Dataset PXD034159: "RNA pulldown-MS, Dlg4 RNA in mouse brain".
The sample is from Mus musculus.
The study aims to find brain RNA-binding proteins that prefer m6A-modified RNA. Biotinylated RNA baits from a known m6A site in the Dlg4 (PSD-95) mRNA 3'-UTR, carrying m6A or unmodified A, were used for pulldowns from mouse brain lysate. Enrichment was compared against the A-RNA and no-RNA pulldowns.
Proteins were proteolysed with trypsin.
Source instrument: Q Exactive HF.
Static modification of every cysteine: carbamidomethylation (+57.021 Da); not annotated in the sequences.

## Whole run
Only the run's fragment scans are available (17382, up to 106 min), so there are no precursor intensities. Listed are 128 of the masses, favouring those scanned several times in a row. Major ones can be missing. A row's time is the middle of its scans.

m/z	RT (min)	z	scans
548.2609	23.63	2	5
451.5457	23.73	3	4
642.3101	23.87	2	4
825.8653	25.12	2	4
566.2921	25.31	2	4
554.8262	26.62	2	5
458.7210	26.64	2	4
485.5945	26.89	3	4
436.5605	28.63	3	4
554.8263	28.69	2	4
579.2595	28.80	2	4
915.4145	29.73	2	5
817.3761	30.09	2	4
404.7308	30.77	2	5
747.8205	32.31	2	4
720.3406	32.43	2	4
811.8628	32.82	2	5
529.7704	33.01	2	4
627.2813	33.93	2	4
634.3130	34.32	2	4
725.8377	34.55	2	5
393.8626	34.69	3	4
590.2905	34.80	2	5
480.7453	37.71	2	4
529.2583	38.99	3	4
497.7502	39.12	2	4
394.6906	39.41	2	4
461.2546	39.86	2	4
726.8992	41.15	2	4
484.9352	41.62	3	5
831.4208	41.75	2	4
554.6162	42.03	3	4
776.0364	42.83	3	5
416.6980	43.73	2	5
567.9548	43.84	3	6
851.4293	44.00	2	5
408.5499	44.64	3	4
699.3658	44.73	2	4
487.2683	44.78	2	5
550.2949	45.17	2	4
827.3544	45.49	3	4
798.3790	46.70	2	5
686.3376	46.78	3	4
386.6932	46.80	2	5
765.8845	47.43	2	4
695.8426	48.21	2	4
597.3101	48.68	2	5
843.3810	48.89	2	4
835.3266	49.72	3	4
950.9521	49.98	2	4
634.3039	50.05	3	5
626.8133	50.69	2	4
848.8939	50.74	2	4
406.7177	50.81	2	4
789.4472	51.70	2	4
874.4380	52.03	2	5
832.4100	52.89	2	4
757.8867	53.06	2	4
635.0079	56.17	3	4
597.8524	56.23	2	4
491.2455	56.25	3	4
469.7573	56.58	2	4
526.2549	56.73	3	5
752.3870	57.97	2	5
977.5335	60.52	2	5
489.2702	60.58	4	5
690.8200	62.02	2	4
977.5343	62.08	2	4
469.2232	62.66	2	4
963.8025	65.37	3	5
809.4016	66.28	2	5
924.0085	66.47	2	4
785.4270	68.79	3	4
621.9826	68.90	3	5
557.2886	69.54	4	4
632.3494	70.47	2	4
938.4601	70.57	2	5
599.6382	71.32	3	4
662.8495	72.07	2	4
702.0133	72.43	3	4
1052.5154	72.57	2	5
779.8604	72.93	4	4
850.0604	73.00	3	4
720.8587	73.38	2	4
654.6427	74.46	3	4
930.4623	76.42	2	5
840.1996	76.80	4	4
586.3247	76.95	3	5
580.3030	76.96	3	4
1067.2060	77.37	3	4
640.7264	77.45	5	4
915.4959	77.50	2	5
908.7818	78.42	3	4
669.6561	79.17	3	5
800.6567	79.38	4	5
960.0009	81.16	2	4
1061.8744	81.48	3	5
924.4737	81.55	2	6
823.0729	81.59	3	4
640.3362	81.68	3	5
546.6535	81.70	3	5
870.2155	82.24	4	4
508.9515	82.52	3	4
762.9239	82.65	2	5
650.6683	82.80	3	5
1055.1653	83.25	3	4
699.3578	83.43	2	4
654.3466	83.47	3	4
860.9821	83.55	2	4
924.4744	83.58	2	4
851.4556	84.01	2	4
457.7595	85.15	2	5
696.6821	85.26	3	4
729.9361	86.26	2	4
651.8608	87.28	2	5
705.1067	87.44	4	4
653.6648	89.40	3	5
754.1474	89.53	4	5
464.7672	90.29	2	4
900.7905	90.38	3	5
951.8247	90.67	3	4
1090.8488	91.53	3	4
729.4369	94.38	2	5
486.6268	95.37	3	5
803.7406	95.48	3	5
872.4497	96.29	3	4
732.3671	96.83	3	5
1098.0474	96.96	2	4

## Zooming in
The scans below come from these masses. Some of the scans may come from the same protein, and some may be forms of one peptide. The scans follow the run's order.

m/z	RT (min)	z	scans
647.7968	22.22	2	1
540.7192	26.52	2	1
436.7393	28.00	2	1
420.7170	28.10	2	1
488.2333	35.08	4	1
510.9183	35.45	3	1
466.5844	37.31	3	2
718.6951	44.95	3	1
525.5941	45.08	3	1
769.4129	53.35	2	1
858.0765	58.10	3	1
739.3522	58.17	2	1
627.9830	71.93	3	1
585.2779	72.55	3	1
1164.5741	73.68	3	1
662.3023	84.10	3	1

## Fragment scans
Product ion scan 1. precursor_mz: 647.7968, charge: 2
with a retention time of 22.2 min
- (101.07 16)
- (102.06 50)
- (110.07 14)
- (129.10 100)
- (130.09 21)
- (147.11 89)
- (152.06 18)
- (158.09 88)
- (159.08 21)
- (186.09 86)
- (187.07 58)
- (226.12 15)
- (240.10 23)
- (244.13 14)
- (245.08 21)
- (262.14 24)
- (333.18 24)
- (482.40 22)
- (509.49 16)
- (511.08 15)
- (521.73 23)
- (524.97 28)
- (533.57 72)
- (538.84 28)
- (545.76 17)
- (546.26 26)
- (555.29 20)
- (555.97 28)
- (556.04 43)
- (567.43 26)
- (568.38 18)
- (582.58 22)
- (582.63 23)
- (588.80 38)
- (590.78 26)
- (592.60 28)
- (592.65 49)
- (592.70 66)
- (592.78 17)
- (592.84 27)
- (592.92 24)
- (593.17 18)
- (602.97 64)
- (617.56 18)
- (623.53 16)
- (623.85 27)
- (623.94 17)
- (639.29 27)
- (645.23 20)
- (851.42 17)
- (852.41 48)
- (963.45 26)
First choice: no reliable match

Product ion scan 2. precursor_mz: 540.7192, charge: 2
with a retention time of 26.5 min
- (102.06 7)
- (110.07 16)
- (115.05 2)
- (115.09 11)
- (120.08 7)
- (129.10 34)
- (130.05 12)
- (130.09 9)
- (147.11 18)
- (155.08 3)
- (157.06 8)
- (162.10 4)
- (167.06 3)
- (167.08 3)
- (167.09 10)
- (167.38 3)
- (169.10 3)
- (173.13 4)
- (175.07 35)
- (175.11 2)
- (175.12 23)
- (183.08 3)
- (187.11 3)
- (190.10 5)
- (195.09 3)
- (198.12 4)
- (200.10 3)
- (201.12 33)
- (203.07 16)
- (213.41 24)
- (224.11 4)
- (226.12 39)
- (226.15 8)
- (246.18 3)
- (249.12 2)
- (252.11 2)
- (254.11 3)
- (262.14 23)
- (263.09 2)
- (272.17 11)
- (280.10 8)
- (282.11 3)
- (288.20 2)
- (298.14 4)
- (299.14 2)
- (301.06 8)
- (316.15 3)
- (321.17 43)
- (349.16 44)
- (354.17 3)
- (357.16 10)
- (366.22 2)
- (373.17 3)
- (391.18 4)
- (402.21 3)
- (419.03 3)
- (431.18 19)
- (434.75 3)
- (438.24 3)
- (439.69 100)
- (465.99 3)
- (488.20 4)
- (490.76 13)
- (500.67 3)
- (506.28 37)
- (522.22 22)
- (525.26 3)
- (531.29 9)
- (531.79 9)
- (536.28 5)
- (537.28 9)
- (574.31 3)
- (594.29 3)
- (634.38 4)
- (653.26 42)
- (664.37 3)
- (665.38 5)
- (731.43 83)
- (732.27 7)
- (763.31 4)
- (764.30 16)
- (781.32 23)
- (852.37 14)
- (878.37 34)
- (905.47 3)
First choice: DSPQMMEDK
Probability correct: 0.99
From: Proline-rich protein 3 (Prr3, Q811B5)
Ions assigned: 439.69 is y7++, 653.26 is y5, 175.07 is a2, 878.37 is y7, 129.10 is y1-H2O, 781.32 is y6, 262.14 is y2, 522.22 is y4, 431.18 is y7-NH3++, 147.11 is y1, 764.30 is y6-NH3, 203.07 is b2, 357.16 is int PQM, 130.09 is y1-NH3, 102.06 is immonium E, 732.27 is int PQMMED, 391.18 is y3, 488.20 is int PQMM, 763.31 is y6-H2O, 282.11 is b3-H2O, 373.17 is y3-H2O

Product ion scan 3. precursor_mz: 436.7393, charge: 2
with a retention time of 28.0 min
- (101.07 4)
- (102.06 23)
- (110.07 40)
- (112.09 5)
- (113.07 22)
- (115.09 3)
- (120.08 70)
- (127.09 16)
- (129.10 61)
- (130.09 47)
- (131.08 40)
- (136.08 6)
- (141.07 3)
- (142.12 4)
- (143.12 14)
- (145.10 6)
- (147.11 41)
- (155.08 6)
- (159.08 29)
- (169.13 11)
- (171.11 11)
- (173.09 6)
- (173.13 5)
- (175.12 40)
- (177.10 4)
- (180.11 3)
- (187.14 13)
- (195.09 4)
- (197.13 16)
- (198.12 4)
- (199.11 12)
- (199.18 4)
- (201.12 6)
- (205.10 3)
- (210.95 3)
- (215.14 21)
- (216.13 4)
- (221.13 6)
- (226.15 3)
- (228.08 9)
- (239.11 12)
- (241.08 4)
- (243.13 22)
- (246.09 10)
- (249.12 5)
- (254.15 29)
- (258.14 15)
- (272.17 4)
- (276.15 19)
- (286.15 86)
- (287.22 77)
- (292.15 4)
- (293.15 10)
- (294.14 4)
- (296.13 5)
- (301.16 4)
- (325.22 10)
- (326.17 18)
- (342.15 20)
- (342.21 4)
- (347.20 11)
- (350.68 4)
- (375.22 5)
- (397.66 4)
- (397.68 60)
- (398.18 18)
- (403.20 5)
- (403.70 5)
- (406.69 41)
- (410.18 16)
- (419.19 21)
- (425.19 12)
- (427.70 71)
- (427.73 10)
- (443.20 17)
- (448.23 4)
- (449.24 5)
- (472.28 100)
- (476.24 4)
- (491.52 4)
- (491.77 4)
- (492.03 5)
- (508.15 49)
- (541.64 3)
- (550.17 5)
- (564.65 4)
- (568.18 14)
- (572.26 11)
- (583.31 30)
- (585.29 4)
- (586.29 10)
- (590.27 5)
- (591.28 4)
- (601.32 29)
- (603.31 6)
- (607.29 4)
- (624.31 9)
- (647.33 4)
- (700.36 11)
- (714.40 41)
First choice: GTLEPVEK
Probability correct: 0.99
From: Heat shock-related 70 kDa protein 2 (Hspa2, P17156) (or a close relative)
Ions assigned: 472.28 is y4, 129.10 is y1-H2O, 130.09 is y1-NH3, 147.11 is y1, 714.40 is y6, 131.08 is a2, 583.31 is y5-H2O, 601.32 is y5, 254.15 is b3-H2O, 159.08 is b2, 102.06 is immonium E, 276.15 is y2, 326.17 is int EPV, 258.14 is y2-H2O, 427.73 is precursor-H2O++, 375.22 is y3, 141.07 is b2-H2O

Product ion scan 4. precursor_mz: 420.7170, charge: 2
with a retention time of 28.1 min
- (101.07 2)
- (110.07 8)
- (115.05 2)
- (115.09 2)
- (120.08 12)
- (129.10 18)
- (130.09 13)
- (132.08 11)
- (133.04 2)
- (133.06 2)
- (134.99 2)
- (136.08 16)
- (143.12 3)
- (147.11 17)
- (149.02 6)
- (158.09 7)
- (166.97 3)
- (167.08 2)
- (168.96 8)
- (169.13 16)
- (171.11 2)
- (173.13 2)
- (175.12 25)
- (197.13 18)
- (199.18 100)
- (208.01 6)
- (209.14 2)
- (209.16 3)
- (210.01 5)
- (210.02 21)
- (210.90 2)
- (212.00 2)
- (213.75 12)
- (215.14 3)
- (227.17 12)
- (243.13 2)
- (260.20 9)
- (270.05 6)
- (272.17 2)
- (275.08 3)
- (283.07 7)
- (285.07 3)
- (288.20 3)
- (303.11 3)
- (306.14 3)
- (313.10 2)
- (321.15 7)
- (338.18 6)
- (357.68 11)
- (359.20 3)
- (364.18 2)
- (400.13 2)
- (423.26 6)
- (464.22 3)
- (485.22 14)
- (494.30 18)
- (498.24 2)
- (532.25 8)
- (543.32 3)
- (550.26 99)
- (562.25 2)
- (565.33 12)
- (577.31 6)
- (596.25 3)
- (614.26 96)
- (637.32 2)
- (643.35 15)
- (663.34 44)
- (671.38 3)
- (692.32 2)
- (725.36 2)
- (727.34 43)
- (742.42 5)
First choice: none found

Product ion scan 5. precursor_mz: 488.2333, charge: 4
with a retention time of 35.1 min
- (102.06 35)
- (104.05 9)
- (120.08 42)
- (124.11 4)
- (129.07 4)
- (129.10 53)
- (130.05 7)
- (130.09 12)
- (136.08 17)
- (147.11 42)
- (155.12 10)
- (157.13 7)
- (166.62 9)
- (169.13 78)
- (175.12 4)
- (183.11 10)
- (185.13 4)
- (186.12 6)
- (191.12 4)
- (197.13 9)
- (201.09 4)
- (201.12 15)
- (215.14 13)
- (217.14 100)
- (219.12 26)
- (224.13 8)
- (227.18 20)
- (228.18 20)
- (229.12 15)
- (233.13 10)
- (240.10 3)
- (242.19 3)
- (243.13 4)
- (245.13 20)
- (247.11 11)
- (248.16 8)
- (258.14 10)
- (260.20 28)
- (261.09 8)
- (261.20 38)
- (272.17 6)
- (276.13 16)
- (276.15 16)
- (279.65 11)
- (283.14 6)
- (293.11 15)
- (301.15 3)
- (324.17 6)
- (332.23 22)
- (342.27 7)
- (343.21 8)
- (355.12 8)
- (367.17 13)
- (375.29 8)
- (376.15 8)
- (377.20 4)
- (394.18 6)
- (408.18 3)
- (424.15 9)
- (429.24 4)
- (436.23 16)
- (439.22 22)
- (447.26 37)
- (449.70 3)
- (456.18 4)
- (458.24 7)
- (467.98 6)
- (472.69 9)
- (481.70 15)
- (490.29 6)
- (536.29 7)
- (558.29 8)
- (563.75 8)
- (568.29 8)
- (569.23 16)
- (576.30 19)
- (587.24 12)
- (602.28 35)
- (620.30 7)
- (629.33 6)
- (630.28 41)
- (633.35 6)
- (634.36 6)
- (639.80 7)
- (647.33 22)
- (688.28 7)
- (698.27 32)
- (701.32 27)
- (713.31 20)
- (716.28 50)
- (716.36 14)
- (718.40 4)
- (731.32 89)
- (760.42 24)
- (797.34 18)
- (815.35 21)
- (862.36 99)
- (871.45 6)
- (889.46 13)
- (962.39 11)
First choice: unknown

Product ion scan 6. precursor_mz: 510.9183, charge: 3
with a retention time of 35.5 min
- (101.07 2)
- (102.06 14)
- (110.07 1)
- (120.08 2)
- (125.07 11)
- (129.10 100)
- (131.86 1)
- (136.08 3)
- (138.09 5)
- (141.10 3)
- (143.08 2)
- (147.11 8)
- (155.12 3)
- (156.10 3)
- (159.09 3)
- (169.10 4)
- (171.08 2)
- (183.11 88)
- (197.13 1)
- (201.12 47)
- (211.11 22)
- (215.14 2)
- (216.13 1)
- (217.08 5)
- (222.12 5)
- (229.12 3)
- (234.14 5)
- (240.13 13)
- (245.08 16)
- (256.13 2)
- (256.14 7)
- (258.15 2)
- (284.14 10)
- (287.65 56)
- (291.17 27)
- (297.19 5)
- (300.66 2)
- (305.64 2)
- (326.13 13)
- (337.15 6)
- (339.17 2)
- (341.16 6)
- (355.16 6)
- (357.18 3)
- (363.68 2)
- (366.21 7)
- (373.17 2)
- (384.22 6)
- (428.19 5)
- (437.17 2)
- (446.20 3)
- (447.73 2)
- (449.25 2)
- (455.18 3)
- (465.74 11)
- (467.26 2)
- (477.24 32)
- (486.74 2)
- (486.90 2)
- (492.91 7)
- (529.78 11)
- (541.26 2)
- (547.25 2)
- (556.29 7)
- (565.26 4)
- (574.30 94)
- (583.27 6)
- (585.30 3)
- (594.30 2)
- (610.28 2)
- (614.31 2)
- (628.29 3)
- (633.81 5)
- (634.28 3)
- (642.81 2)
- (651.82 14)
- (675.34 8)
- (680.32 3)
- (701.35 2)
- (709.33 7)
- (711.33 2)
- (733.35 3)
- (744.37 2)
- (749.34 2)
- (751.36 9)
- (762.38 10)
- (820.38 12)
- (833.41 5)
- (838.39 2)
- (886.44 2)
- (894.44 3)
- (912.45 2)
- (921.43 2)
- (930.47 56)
First choice: EVDEKPASTPWGSK
Probability correct: 0.99
From: Actin-related protein 2/3 complex subunit 1A (Arpc1a, Q9R0Q6)
Ions assigned: 129.10 is y1-H2O, 574.30 is y5, 287.65 is y5++, 930.47 is y9, 201.12 is a2, 477.24 is y4, 291.17 is y3, 211.11 is b2-H2O, 245.08 is int DE, 102.06 is a1, 651.82 is y12++, 240.13 is int EK-H2O, 326.13 is b3-H2O, 465.74 is y9++, 529.78 is y10++, 762.38 is y7, 284.14 is int PW, 751.36 is b7-H2O, 675.34 is y6, 147.11 is y1, 256.14 is int PW-CO, 556.29 is y5-H2O, 583.27 is b5-H2O, 384.22 is int KPAS, 355.16 is int DEK-H2O, 341.16 is b6-NH3++, 833.41 is y8, 234.14 is y2, 297.19 is int KPA, 428.19 is int PWGS, 217.08 is int DE-CO, 169.10 is int PA, 141.10 is int PA-CO, 229.12 is b2, 357.18 is int PAST, 680.32 is b6-H2O, 585.30 is y11-H2O++, 455.18 is b4-H2O, 159.09 is immonium W, 373.17 is int DEK, 256.13 is int PAS, 912.45 is y9-H2O, 701.35 is y13++, 258.15 is int EK, 642.81 is y12-H2O++, 838.39 is b8-H2O, 744.37 is y7-H2O, 594.30 is y11++, 216.13 is y2-H2O

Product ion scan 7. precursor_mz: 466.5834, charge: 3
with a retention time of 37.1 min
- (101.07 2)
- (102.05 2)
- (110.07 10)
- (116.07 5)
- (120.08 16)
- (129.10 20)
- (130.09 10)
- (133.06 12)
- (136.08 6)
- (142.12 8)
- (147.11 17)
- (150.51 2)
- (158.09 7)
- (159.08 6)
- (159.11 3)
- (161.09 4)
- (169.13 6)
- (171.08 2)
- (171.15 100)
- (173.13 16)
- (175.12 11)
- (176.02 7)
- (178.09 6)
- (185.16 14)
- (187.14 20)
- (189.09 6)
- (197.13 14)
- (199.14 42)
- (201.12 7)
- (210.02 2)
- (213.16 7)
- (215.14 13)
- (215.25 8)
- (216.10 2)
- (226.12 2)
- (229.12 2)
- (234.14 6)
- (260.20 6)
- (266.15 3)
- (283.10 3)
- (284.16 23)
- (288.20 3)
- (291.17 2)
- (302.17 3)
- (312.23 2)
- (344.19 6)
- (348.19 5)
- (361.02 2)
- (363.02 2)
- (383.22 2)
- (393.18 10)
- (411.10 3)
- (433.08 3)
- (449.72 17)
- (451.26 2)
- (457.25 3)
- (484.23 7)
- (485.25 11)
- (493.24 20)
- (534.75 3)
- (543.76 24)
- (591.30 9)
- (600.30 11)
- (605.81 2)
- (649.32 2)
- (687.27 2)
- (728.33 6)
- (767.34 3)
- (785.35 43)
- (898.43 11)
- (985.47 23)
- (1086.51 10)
First choice: VVLTSLGQDHNSK
Probability correct: 0.99
From: GATOR2 complex protein MIOS (Mios, Q8VE19)
Ions assigned: 171.15 is a2, 785.35 is y7, 199.14 is b2, 543.76 is y10++, 985.47 is y9, 284.16 is int LTS-H2O, 187.14 is int LT-CO, 129.10 is y1-H2O, 493.24 is y9++, 449.72 is y8++, 147.11 is y1, 173.13 is int SL-CO, 185.16 is int VL-CO, 197.13 is int LT-H2O, 215.14 is int LT, 485.25 is y4, 898.43 is y8, 600.30 is y11++, 130.09 is y1-NH3, 110.07 is immonium H, 1086.51 is y10, 393.18 is y7++, 591.30 is y11-H2O++, 484.23 is y9-H2O++, 213.16 is int VL, 201.12 is int SL, 189.09 is int TS, 728.33 is y6, 234.14 is y2, 348.19 is y3, 161.09 is int TS-CO, 302.17 is int LTS, 767.34 is y7-H2O, 534.75 is y10-H2O++, 101.07 is immonium Q, 171.08 is int TS-H2O, 312.23 is b3

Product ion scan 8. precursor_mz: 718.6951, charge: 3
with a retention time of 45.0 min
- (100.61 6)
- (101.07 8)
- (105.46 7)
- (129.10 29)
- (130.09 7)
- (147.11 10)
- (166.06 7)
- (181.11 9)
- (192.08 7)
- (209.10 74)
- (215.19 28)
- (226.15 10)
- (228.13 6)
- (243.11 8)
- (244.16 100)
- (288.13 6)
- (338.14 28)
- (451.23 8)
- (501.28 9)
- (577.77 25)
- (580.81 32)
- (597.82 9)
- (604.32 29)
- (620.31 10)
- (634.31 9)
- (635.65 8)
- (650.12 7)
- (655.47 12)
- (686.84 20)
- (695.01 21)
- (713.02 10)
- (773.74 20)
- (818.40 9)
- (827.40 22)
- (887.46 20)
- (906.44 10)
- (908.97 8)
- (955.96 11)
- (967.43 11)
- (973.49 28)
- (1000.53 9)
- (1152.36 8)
First choice: AHELKEHN[+0.9840]GHITGIDWAPK
Probability correct: 0.90
From: Actin-related protein 2/3 complex subunit 1A (Arpc1a, Q9R0Q6)
Ions assigned: 244.16 is y2, 209.10 is b2, 129.10 is y1-H2O, 338.14 is b3, 973.49 is y17++, 577.77 is b10++, 827.40 is b15++, 695.01 is y18+++, 887.46 is y8, 955.96 is b17++, 713.02 is precursor-NH3+++, 147.11 is y1, 226.15 is y2-H2O, 501.28 is y4, 634.31 is b11++, 181.11 is a2, 818.40 is b15-H2O++, 597.82 is y11++, 908.97 is y16++, 451.23 is b4, 130.09 is y1-NH3

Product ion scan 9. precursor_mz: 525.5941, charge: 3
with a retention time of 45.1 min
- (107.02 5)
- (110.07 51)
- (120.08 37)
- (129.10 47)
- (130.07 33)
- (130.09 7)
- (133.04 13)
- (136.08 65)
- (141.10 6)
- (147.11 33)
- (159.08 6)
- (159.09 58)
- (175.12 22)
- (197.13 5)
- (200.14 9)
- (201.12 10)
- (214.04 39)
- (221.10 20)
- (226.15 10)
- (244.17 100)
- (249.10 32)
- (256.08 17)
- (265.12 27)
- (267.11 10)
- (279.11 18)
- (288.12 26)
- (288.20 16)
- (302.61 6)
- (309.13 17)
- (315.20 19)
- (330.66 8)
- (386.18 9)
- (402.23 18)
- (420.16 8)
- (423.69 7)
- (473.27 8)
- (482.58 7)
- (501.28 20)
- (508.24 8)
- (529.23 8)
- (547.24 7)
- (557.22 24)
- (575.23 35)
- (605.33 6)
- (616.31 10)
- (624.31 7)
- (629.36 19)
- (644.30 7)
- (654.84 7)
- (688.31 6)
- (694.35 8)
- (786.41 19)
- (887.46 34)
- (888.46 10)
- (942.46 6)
Compared with scan 8, the neutral mass is about 579.30 Da lighter. Shared peaks include scan 8's y1, y2, y4 and y8. Shifted by that mass, divided by the ion's charge: that scan's b10++ to 288.12 (b5++ here).
First choice: EHNGHITGIDWAPK
Probability correct: 0.99
From: Actin-related protein 2/3 complex subunit 1A (Arpc1a, Q9R0Q6)
Ions assigned: 244.17 is y2, 159.09 is immonium W, 110.07 is immonium H, 129.10 is y1-H2O, 575.23 is b5, 887.46 is y8, 147.11 is y1, 249.10 is b2-H2O, 288.12 is b5++, 557.22 is b5-H2O, 501.28 is y4, 315.20 is y3, 786.41 is y7, 279.11 is b5-H2O++, 309.13 is int HNG, 226.15 is y2-H2O, 616.31 is y5, 267.11 is b2, 386.18 is b7-H2O++, 420.16 is b4-H2O, 547.24 is a5, 423.69 is b8++, 654.84 is y12++, 130.09 is y1-NH3, 482.58 is y13+++, 688.31 is b6, 159.08 is int TG

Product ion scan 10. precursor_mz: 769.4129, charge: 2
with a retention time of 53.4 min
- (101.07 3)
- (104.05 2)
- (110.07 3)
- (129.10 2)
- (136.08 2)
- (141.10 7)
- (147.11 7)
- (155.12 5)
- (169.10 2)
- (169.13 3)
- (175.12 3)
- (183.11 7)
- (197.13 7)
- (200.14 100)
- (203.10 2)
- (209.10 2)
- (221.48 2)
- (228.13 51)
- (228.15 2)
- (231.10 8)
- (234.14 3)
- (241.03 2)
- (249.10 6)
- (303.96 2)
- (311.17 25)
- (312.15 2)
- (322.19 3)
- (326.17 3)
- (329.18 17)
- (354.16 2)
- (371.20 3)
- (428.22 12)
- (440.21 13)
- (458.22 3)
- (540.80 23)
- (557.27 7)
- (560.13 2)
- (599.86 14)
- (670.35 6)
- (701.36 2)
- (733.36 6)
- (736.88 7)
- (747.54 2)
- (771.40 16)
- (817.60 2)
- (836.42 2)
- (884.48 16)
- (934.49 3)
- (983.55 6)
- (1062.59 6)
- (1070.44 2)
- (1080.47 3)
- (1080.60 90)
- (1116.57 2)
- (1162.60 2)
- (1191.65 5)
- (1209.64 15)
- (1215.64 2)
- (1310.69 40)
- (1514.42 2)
First choice: NITEPVITLEGHSK
Probability correct: 0.99
From: Coronin-6 (Coro6, Q920M5)
Ions assigned: 200.14 is a2, 1080.60 is y10, 228.13 is b2, 1310.69 is y12, 311.17 is b3-H2O, 540.80 is y10++, 329.18 is b3, 771.40 is y7, 884.48 is y8, 1209.64 is y11, 440.21 is b4-H2O, 428.22 is y4, 231.10 is int TE, 197.13 is int PV, 557.27 is y5, 147.11 is y1, 1062.59 is y10-H2O, 670.35 is y6, 983.55 is y9, 110.07 is immonium H, 169.13 is int PV-CO, 326.17 is int EPV, 234.14 is y2, 371.20 is y3, 458.22 is b4, 203.10 is int TE-CO, 129.10 is y1-H2O, 312.15 is b3-NH3

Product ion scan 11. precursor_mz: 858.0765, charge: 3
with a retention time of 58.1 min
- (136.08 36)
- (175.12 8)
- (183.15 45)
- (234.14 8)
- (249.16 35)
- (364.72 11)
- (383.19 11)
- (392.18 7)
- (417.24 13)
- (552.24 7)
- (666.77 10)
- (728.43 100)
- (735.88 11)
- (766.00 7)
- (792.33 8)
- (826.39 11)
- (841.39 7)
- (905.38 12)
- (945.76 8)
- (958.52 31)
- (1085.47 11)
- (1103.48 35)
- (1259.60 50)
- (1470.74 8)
First choice: LYDM[+15.9949]QHTPTPIGDETEPTIIER
Probability correct: 0.90
From: GATOR2 complex protein MIOS (Mios, Q8VE19)
Ions assigned: 728.43 is y6, 1259.60 is y11, 136.08 is immonium Y, 249.16 is a2, 1103.48 is b9, 958.52 is y8, 417.24 is y3, 905.38 is b7, 364.72 is y6++, 383.19 is int PIGD, 1085.47 is b9-H2O, 175.12 is y1, 841.39 is b7-CH4SO, 552.24 is b9++, 392.18 is b3

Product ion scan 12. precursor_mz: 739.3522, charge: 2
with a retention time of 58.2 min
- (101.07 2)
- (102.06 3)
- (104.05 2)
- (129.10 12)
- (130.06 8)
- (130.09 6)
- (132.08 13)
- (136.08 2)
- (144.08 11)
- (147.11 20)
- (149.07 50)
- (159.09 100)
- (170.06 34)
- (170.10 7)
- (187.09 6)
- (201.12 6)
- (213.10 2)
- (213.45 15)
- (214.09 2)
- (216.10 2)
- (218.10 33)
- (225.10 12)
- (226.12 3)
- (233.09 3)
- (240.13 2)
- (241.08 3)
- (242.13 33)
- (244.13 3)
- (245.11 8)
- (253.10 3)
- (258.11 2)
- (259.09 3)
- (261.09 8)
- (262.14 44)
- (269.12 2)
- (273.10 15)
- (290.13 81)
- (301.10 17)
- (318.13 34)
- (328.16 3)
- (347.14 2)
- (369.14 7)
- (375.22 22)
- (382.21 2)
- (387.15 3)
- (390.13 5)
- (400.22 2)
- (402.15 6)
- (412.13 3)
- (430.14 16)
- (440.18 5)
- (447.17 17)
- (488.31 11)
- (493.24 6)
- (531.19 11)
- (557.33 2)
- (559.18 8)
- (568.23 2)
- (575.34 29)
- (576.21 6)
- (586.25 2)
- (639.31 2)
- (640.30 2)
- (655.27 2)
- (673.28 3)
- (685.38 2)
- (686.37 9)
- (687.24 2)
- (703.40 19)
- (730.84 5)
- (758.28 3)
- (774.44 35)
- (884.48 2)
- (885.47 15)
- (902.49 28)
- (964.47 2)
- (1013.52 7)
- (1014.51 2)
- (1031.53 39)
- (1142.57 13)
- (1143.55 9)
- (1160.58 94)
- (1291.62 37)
First choice: WMEEQAQSLIDK
Probability correct: 0.99
From: U1 small nuclear ribonucleoprotein C (Snrpc, Q62241)
Ions assigned: 159.09 is immonium W, 1160.58 is y10, 290.13 is a2, 262.14 is y2, 1031.53 is y9, 1291.62 is y11, 774.44 is y7, 318.13 is b2, 575.34 is y5, 902.49 is y8, 375.22 is y3, 147.11 is y1, 703.40 is y6, 447.17 is b3, 885.47 is y8-NH3, 1142.57 is y10-H2O, 129.10 is y1-H2O, 488.31 is y4, 686.37 is y6-NH3, 1143.55 is y10-NH3, 245.11 is y2-NH3, 261.09 is int ME, 1013.52 is y9-H2O, 369.14 is int EEQ-H2O, 130.09 is y1-NH3, 576.21 is b4, 201.12 is int SL, 730.84 is precursor-NH3++, 390.13 is int MEE, 244.13 is y2-H2O, 241.08 is int EE-H2O, 758.28 is b6-NH3, 328.16 is int QAQ, 233.09 is int ME-CO, 387.15 is int EEQ, 102.06 is immonium E, 259.09 is int EE, 687.24 is b5-NH3, 104.05 is immonium M, 400.22 is int AQSL, 1014.51 is y9-NH3, 685.38 is y6-H2O, 258.11 is int EQ, 101.07 is immonium Q, 557.33 is y5-H2O, 884.48 is y8-H2O, 216.10 is int QS

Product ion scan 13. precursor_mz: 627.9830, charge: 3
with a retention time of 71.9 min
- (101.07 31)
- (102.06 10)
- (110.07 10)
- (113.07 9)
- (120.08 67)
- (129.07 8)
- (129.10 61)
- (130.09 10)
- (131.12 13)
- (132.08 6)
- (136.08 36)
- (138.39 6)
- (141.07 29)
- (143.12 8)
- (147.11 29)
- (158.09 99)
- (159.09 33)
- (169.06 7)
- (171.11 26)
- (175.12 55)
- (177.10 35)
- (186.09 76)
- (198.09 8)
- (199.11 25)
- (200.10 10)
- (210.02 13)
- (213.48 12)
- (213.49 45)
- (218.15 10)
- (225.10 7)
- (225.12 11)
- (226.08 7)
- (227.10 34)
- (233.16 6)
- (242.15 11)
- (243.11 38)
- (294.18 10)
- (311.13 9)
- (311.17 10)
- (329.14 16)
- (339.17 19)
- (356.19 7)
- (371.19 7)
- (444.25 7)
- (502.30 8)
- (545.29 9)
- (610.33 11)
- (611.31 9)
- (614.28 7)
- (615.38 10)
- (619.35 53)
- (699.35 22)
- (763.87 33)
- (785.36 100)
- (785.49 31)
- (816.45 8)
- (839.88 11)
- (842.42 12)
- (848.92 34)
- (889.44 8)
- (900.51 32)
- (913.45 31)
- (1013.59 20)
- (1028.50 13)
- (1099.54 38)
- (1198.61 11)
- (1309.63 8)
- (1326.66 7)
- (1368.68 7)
First choice: NAGIEAQVWKPSFCFK
Probability correct: 0.99
From: Synaptopodin (Synpo, Q8CC35)
Ions assigned: 785.36 is y6, 158.09 is a2, 186.09 is b2, 120.08 is immonium F, 129.10 is y1-H2O, 243.11 is b3, 1099.54 is y8, 848.92 is y14++, 763.87 is y12++, 159.09 is immonium W, 101.07 is immonium Q, 913.45 is y7, 147.11 is y1, 171.11 is int GI, 699.35 is y11++, 339.17 is b4-NH3, 329.14 is int EAQ, 1198.61 is y9, 242.15 is int AGI, 200.10 is int AQ, 130.09 is y1-NH3, 294.18 is y2, 102.06 is immonium E, 311.13 is int EAQ-H2O, 143.12 is int GI-CO, 1309.63 is y10-NH3, 129.07 is int AG, 1326.66 is y10, 169.06 is b2-NH3, 226.08 is b3-NH3, 356.19 is b4, 371.19 is int AGIE, 225.10 is b3-H2O
Looks chimeric with: QNLDGLLNQLK [z=2] - 502.30 is y4, 615.38 is y5, 785.49 is y7, 900.51 is y8, 1013.59 is y9

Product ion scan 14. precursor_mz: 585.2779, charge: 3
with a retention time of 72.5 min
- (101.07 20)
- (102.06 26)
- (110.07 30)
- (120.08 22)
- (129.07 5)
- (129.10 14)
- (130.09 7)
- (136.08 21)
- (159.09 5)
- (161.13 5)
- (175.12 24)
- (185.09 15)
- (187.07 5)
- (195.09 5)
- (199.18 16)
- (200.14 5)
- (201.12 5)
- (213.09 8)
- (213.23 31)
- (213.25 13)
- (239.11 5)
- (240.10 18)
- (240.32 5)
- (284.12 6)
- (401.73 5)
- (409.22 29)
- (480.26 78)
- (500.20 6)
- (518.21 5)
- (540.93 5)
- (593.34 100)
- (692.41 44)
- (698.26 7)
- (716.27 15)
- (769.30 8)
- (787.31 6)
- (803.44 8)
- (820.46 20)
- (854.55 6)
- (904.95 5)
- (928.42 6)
First choice: ETADTDTAEQVIASFR
Probability correct: 0.90
From: Alpha-actinin-2 (Actn2, Q9JI91)
Ions assigned: 593.34 is y5, 480.26 is y4, 692.41 is y6, 409.22 is y3, 102.06 is a1, 175.12 is y1, 120.08 is immonium F, 820.46 is y7, 101.07 is immonium Q, 716.27 is b7-H2O, 803.44 is y7-NH3, 213.09 is b2-H2O, 787.31 is b8-H2O, 500.20 is b5-H2O, 284.12 is b3-H2O, 187.07 is int AD, 401.73 is y7-H2O++, 518.21 is b5

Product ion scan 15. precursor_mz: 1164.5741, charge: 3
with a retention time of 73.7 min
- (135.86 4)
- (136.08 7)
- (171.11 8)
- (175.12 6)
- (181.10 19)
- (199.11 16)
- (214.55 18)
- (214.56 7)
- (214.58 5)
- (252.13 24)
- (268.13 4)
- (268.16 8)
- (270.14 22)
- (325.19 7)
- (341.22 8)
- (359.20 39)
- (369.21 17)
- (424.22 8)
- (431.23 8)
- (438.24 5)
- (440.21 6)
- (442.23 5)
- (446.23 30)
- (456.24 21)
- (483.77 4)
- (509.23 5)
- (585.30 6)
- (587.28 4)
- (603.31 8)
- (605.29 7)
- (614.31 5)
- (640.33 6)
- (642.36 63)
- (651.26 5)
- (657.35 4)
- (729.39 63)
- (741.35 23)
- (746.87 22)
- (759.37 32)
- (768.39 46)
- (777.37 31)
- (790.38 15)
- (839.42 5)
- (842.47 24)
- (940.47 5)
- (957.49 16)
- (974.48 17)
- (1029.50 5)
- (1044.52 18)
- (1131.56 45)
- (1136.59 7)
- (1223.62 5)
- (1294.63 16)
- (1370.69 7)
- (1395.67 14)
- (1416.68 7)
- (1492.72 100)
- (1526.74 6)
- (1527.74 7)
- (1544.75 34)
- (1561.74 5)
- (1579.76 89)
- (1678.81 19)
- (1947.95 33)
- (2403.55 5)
First choice: SSPGLYTAPVQDSLQPTAVSPTYSSDISPVSPSR
Probability correct: 0.99
From: Synaptopodin (Synpo, Q8CC35)
Ions assigned: 1492.72 is y14, 1579.76 is y15, 642.36 is y6, 729.39 is y7, 1131.56 is y11, 359.20 is y3, 1544.75 is b15, 1947.95 is y19, 759.37 is b8-H2O, 777.37 is b8, 446.23 is y4, 842.47 is y8, 252.13 is int TAP-H2O, 746.87 is y14++, 270.14 is int TAP, 456.24 is int PTAVS, 1678.81 is y16, 181.10 is int PT-H2O, 1044.52 is y10, 974.48 is y19++, 369.21 is int TAPV, 1294.63 is y12, 199.11 is int PT, 957.49 is y9, 790.38 is y15++, 1395.67 is y13, 603.31 is int PGLYTA, 171.11 is int GL, 268.16 is int PGL, 431.23 is int PGLY, 424.22 is b5-H2O, 1416.68 is b14, 325.19 is int PVQ, 1527.74 is b15-H2O isotope, 136.08 is immonium Y, 605.29 is b6, 440.21 is int PVQD, 1526.74 is b15-H2O, 640.33 is int PVQDSL, 175.12 is y1, 1029.50 is y20-H2O++, 442.23 is b5, 1561.74 is y15-H2O, 651.26 is int PTYSSD, 940.47 is y9-NH3, 587.28 is b6-H2O

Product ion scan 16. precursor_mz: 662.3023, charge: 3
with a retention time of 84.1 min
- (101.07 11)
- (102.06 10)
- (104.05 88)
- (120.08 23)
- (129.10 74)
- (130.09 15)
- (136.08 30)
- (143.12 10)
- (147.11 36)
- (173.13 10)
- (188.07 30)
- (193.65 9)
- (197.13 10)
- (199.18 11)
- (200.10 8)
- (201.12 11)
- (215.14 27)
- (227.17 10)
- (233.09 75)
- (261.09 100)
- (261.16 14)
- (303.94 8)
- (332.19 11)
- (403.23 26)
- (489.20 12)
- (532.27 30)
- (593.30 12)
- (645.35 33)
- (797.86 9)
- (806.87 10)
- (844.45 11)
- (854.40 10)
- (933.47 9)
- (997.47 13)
First choice: unassigned

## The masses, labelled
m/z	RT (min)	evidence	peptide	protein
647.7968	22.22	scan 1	unknown	-
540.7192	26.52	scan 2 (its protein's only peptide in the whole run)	DSPQMMEDK	Prr3 (rests on one peptide)
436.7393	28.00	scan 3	GTLEPVEK	Hspa2 (or a close relative)
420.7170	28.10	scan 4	unknown	-
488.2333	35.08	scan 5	unknown	-
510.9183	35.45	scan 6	EVDEKPASTPWGSK	Arpc1a
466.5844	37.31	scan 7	VVLTSLGQDHNSK	Mios
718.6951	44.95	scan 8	AHELKEHN[+0.9840]GHITGIDWAPK	Arpc1a
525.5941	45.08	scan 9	EHNGHITGIDWAPK	Arpc1a
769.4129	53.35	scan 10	NITEPVITLEGHSK	Coro6
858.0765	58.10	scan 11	LYDM[+15.9949]QHTPTPIGDETEPTIIER	Mios
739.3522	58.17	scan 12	WMEEQAQSLIDK	Snrpc
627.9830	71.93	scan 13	NAGIEAQVWKPSFCFK	Synpo
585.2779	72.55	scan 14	ETADTDTAEQVIASFR	Actn2
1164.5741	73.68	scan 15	SSPGLYTAPVQDSLQPTAVSPTYSSDISPVSPSR	Synpo
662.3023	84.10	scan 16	unknown	-

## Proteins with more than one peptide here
- Scans 6, 8 and 9: 3 peptides of Actin-related protein 2/3 complex subunit 1A (Arpc1a, Q9R0Q6). These scans cover residues 45-63 and 175-188 of its 370 residues.
- Scans 7 and 11: 2 peptides of GATOR2 complex protein MIOS (Mios, Q8VE19). These scans cover residues 87-99 and 295-316 of its 875 residues.
- Scans 13 and 15: 2 peptides of Synaptopodin (Synpo, Q8CC35). These scans cover residues 863-896 and 914-929 of its 929 residues.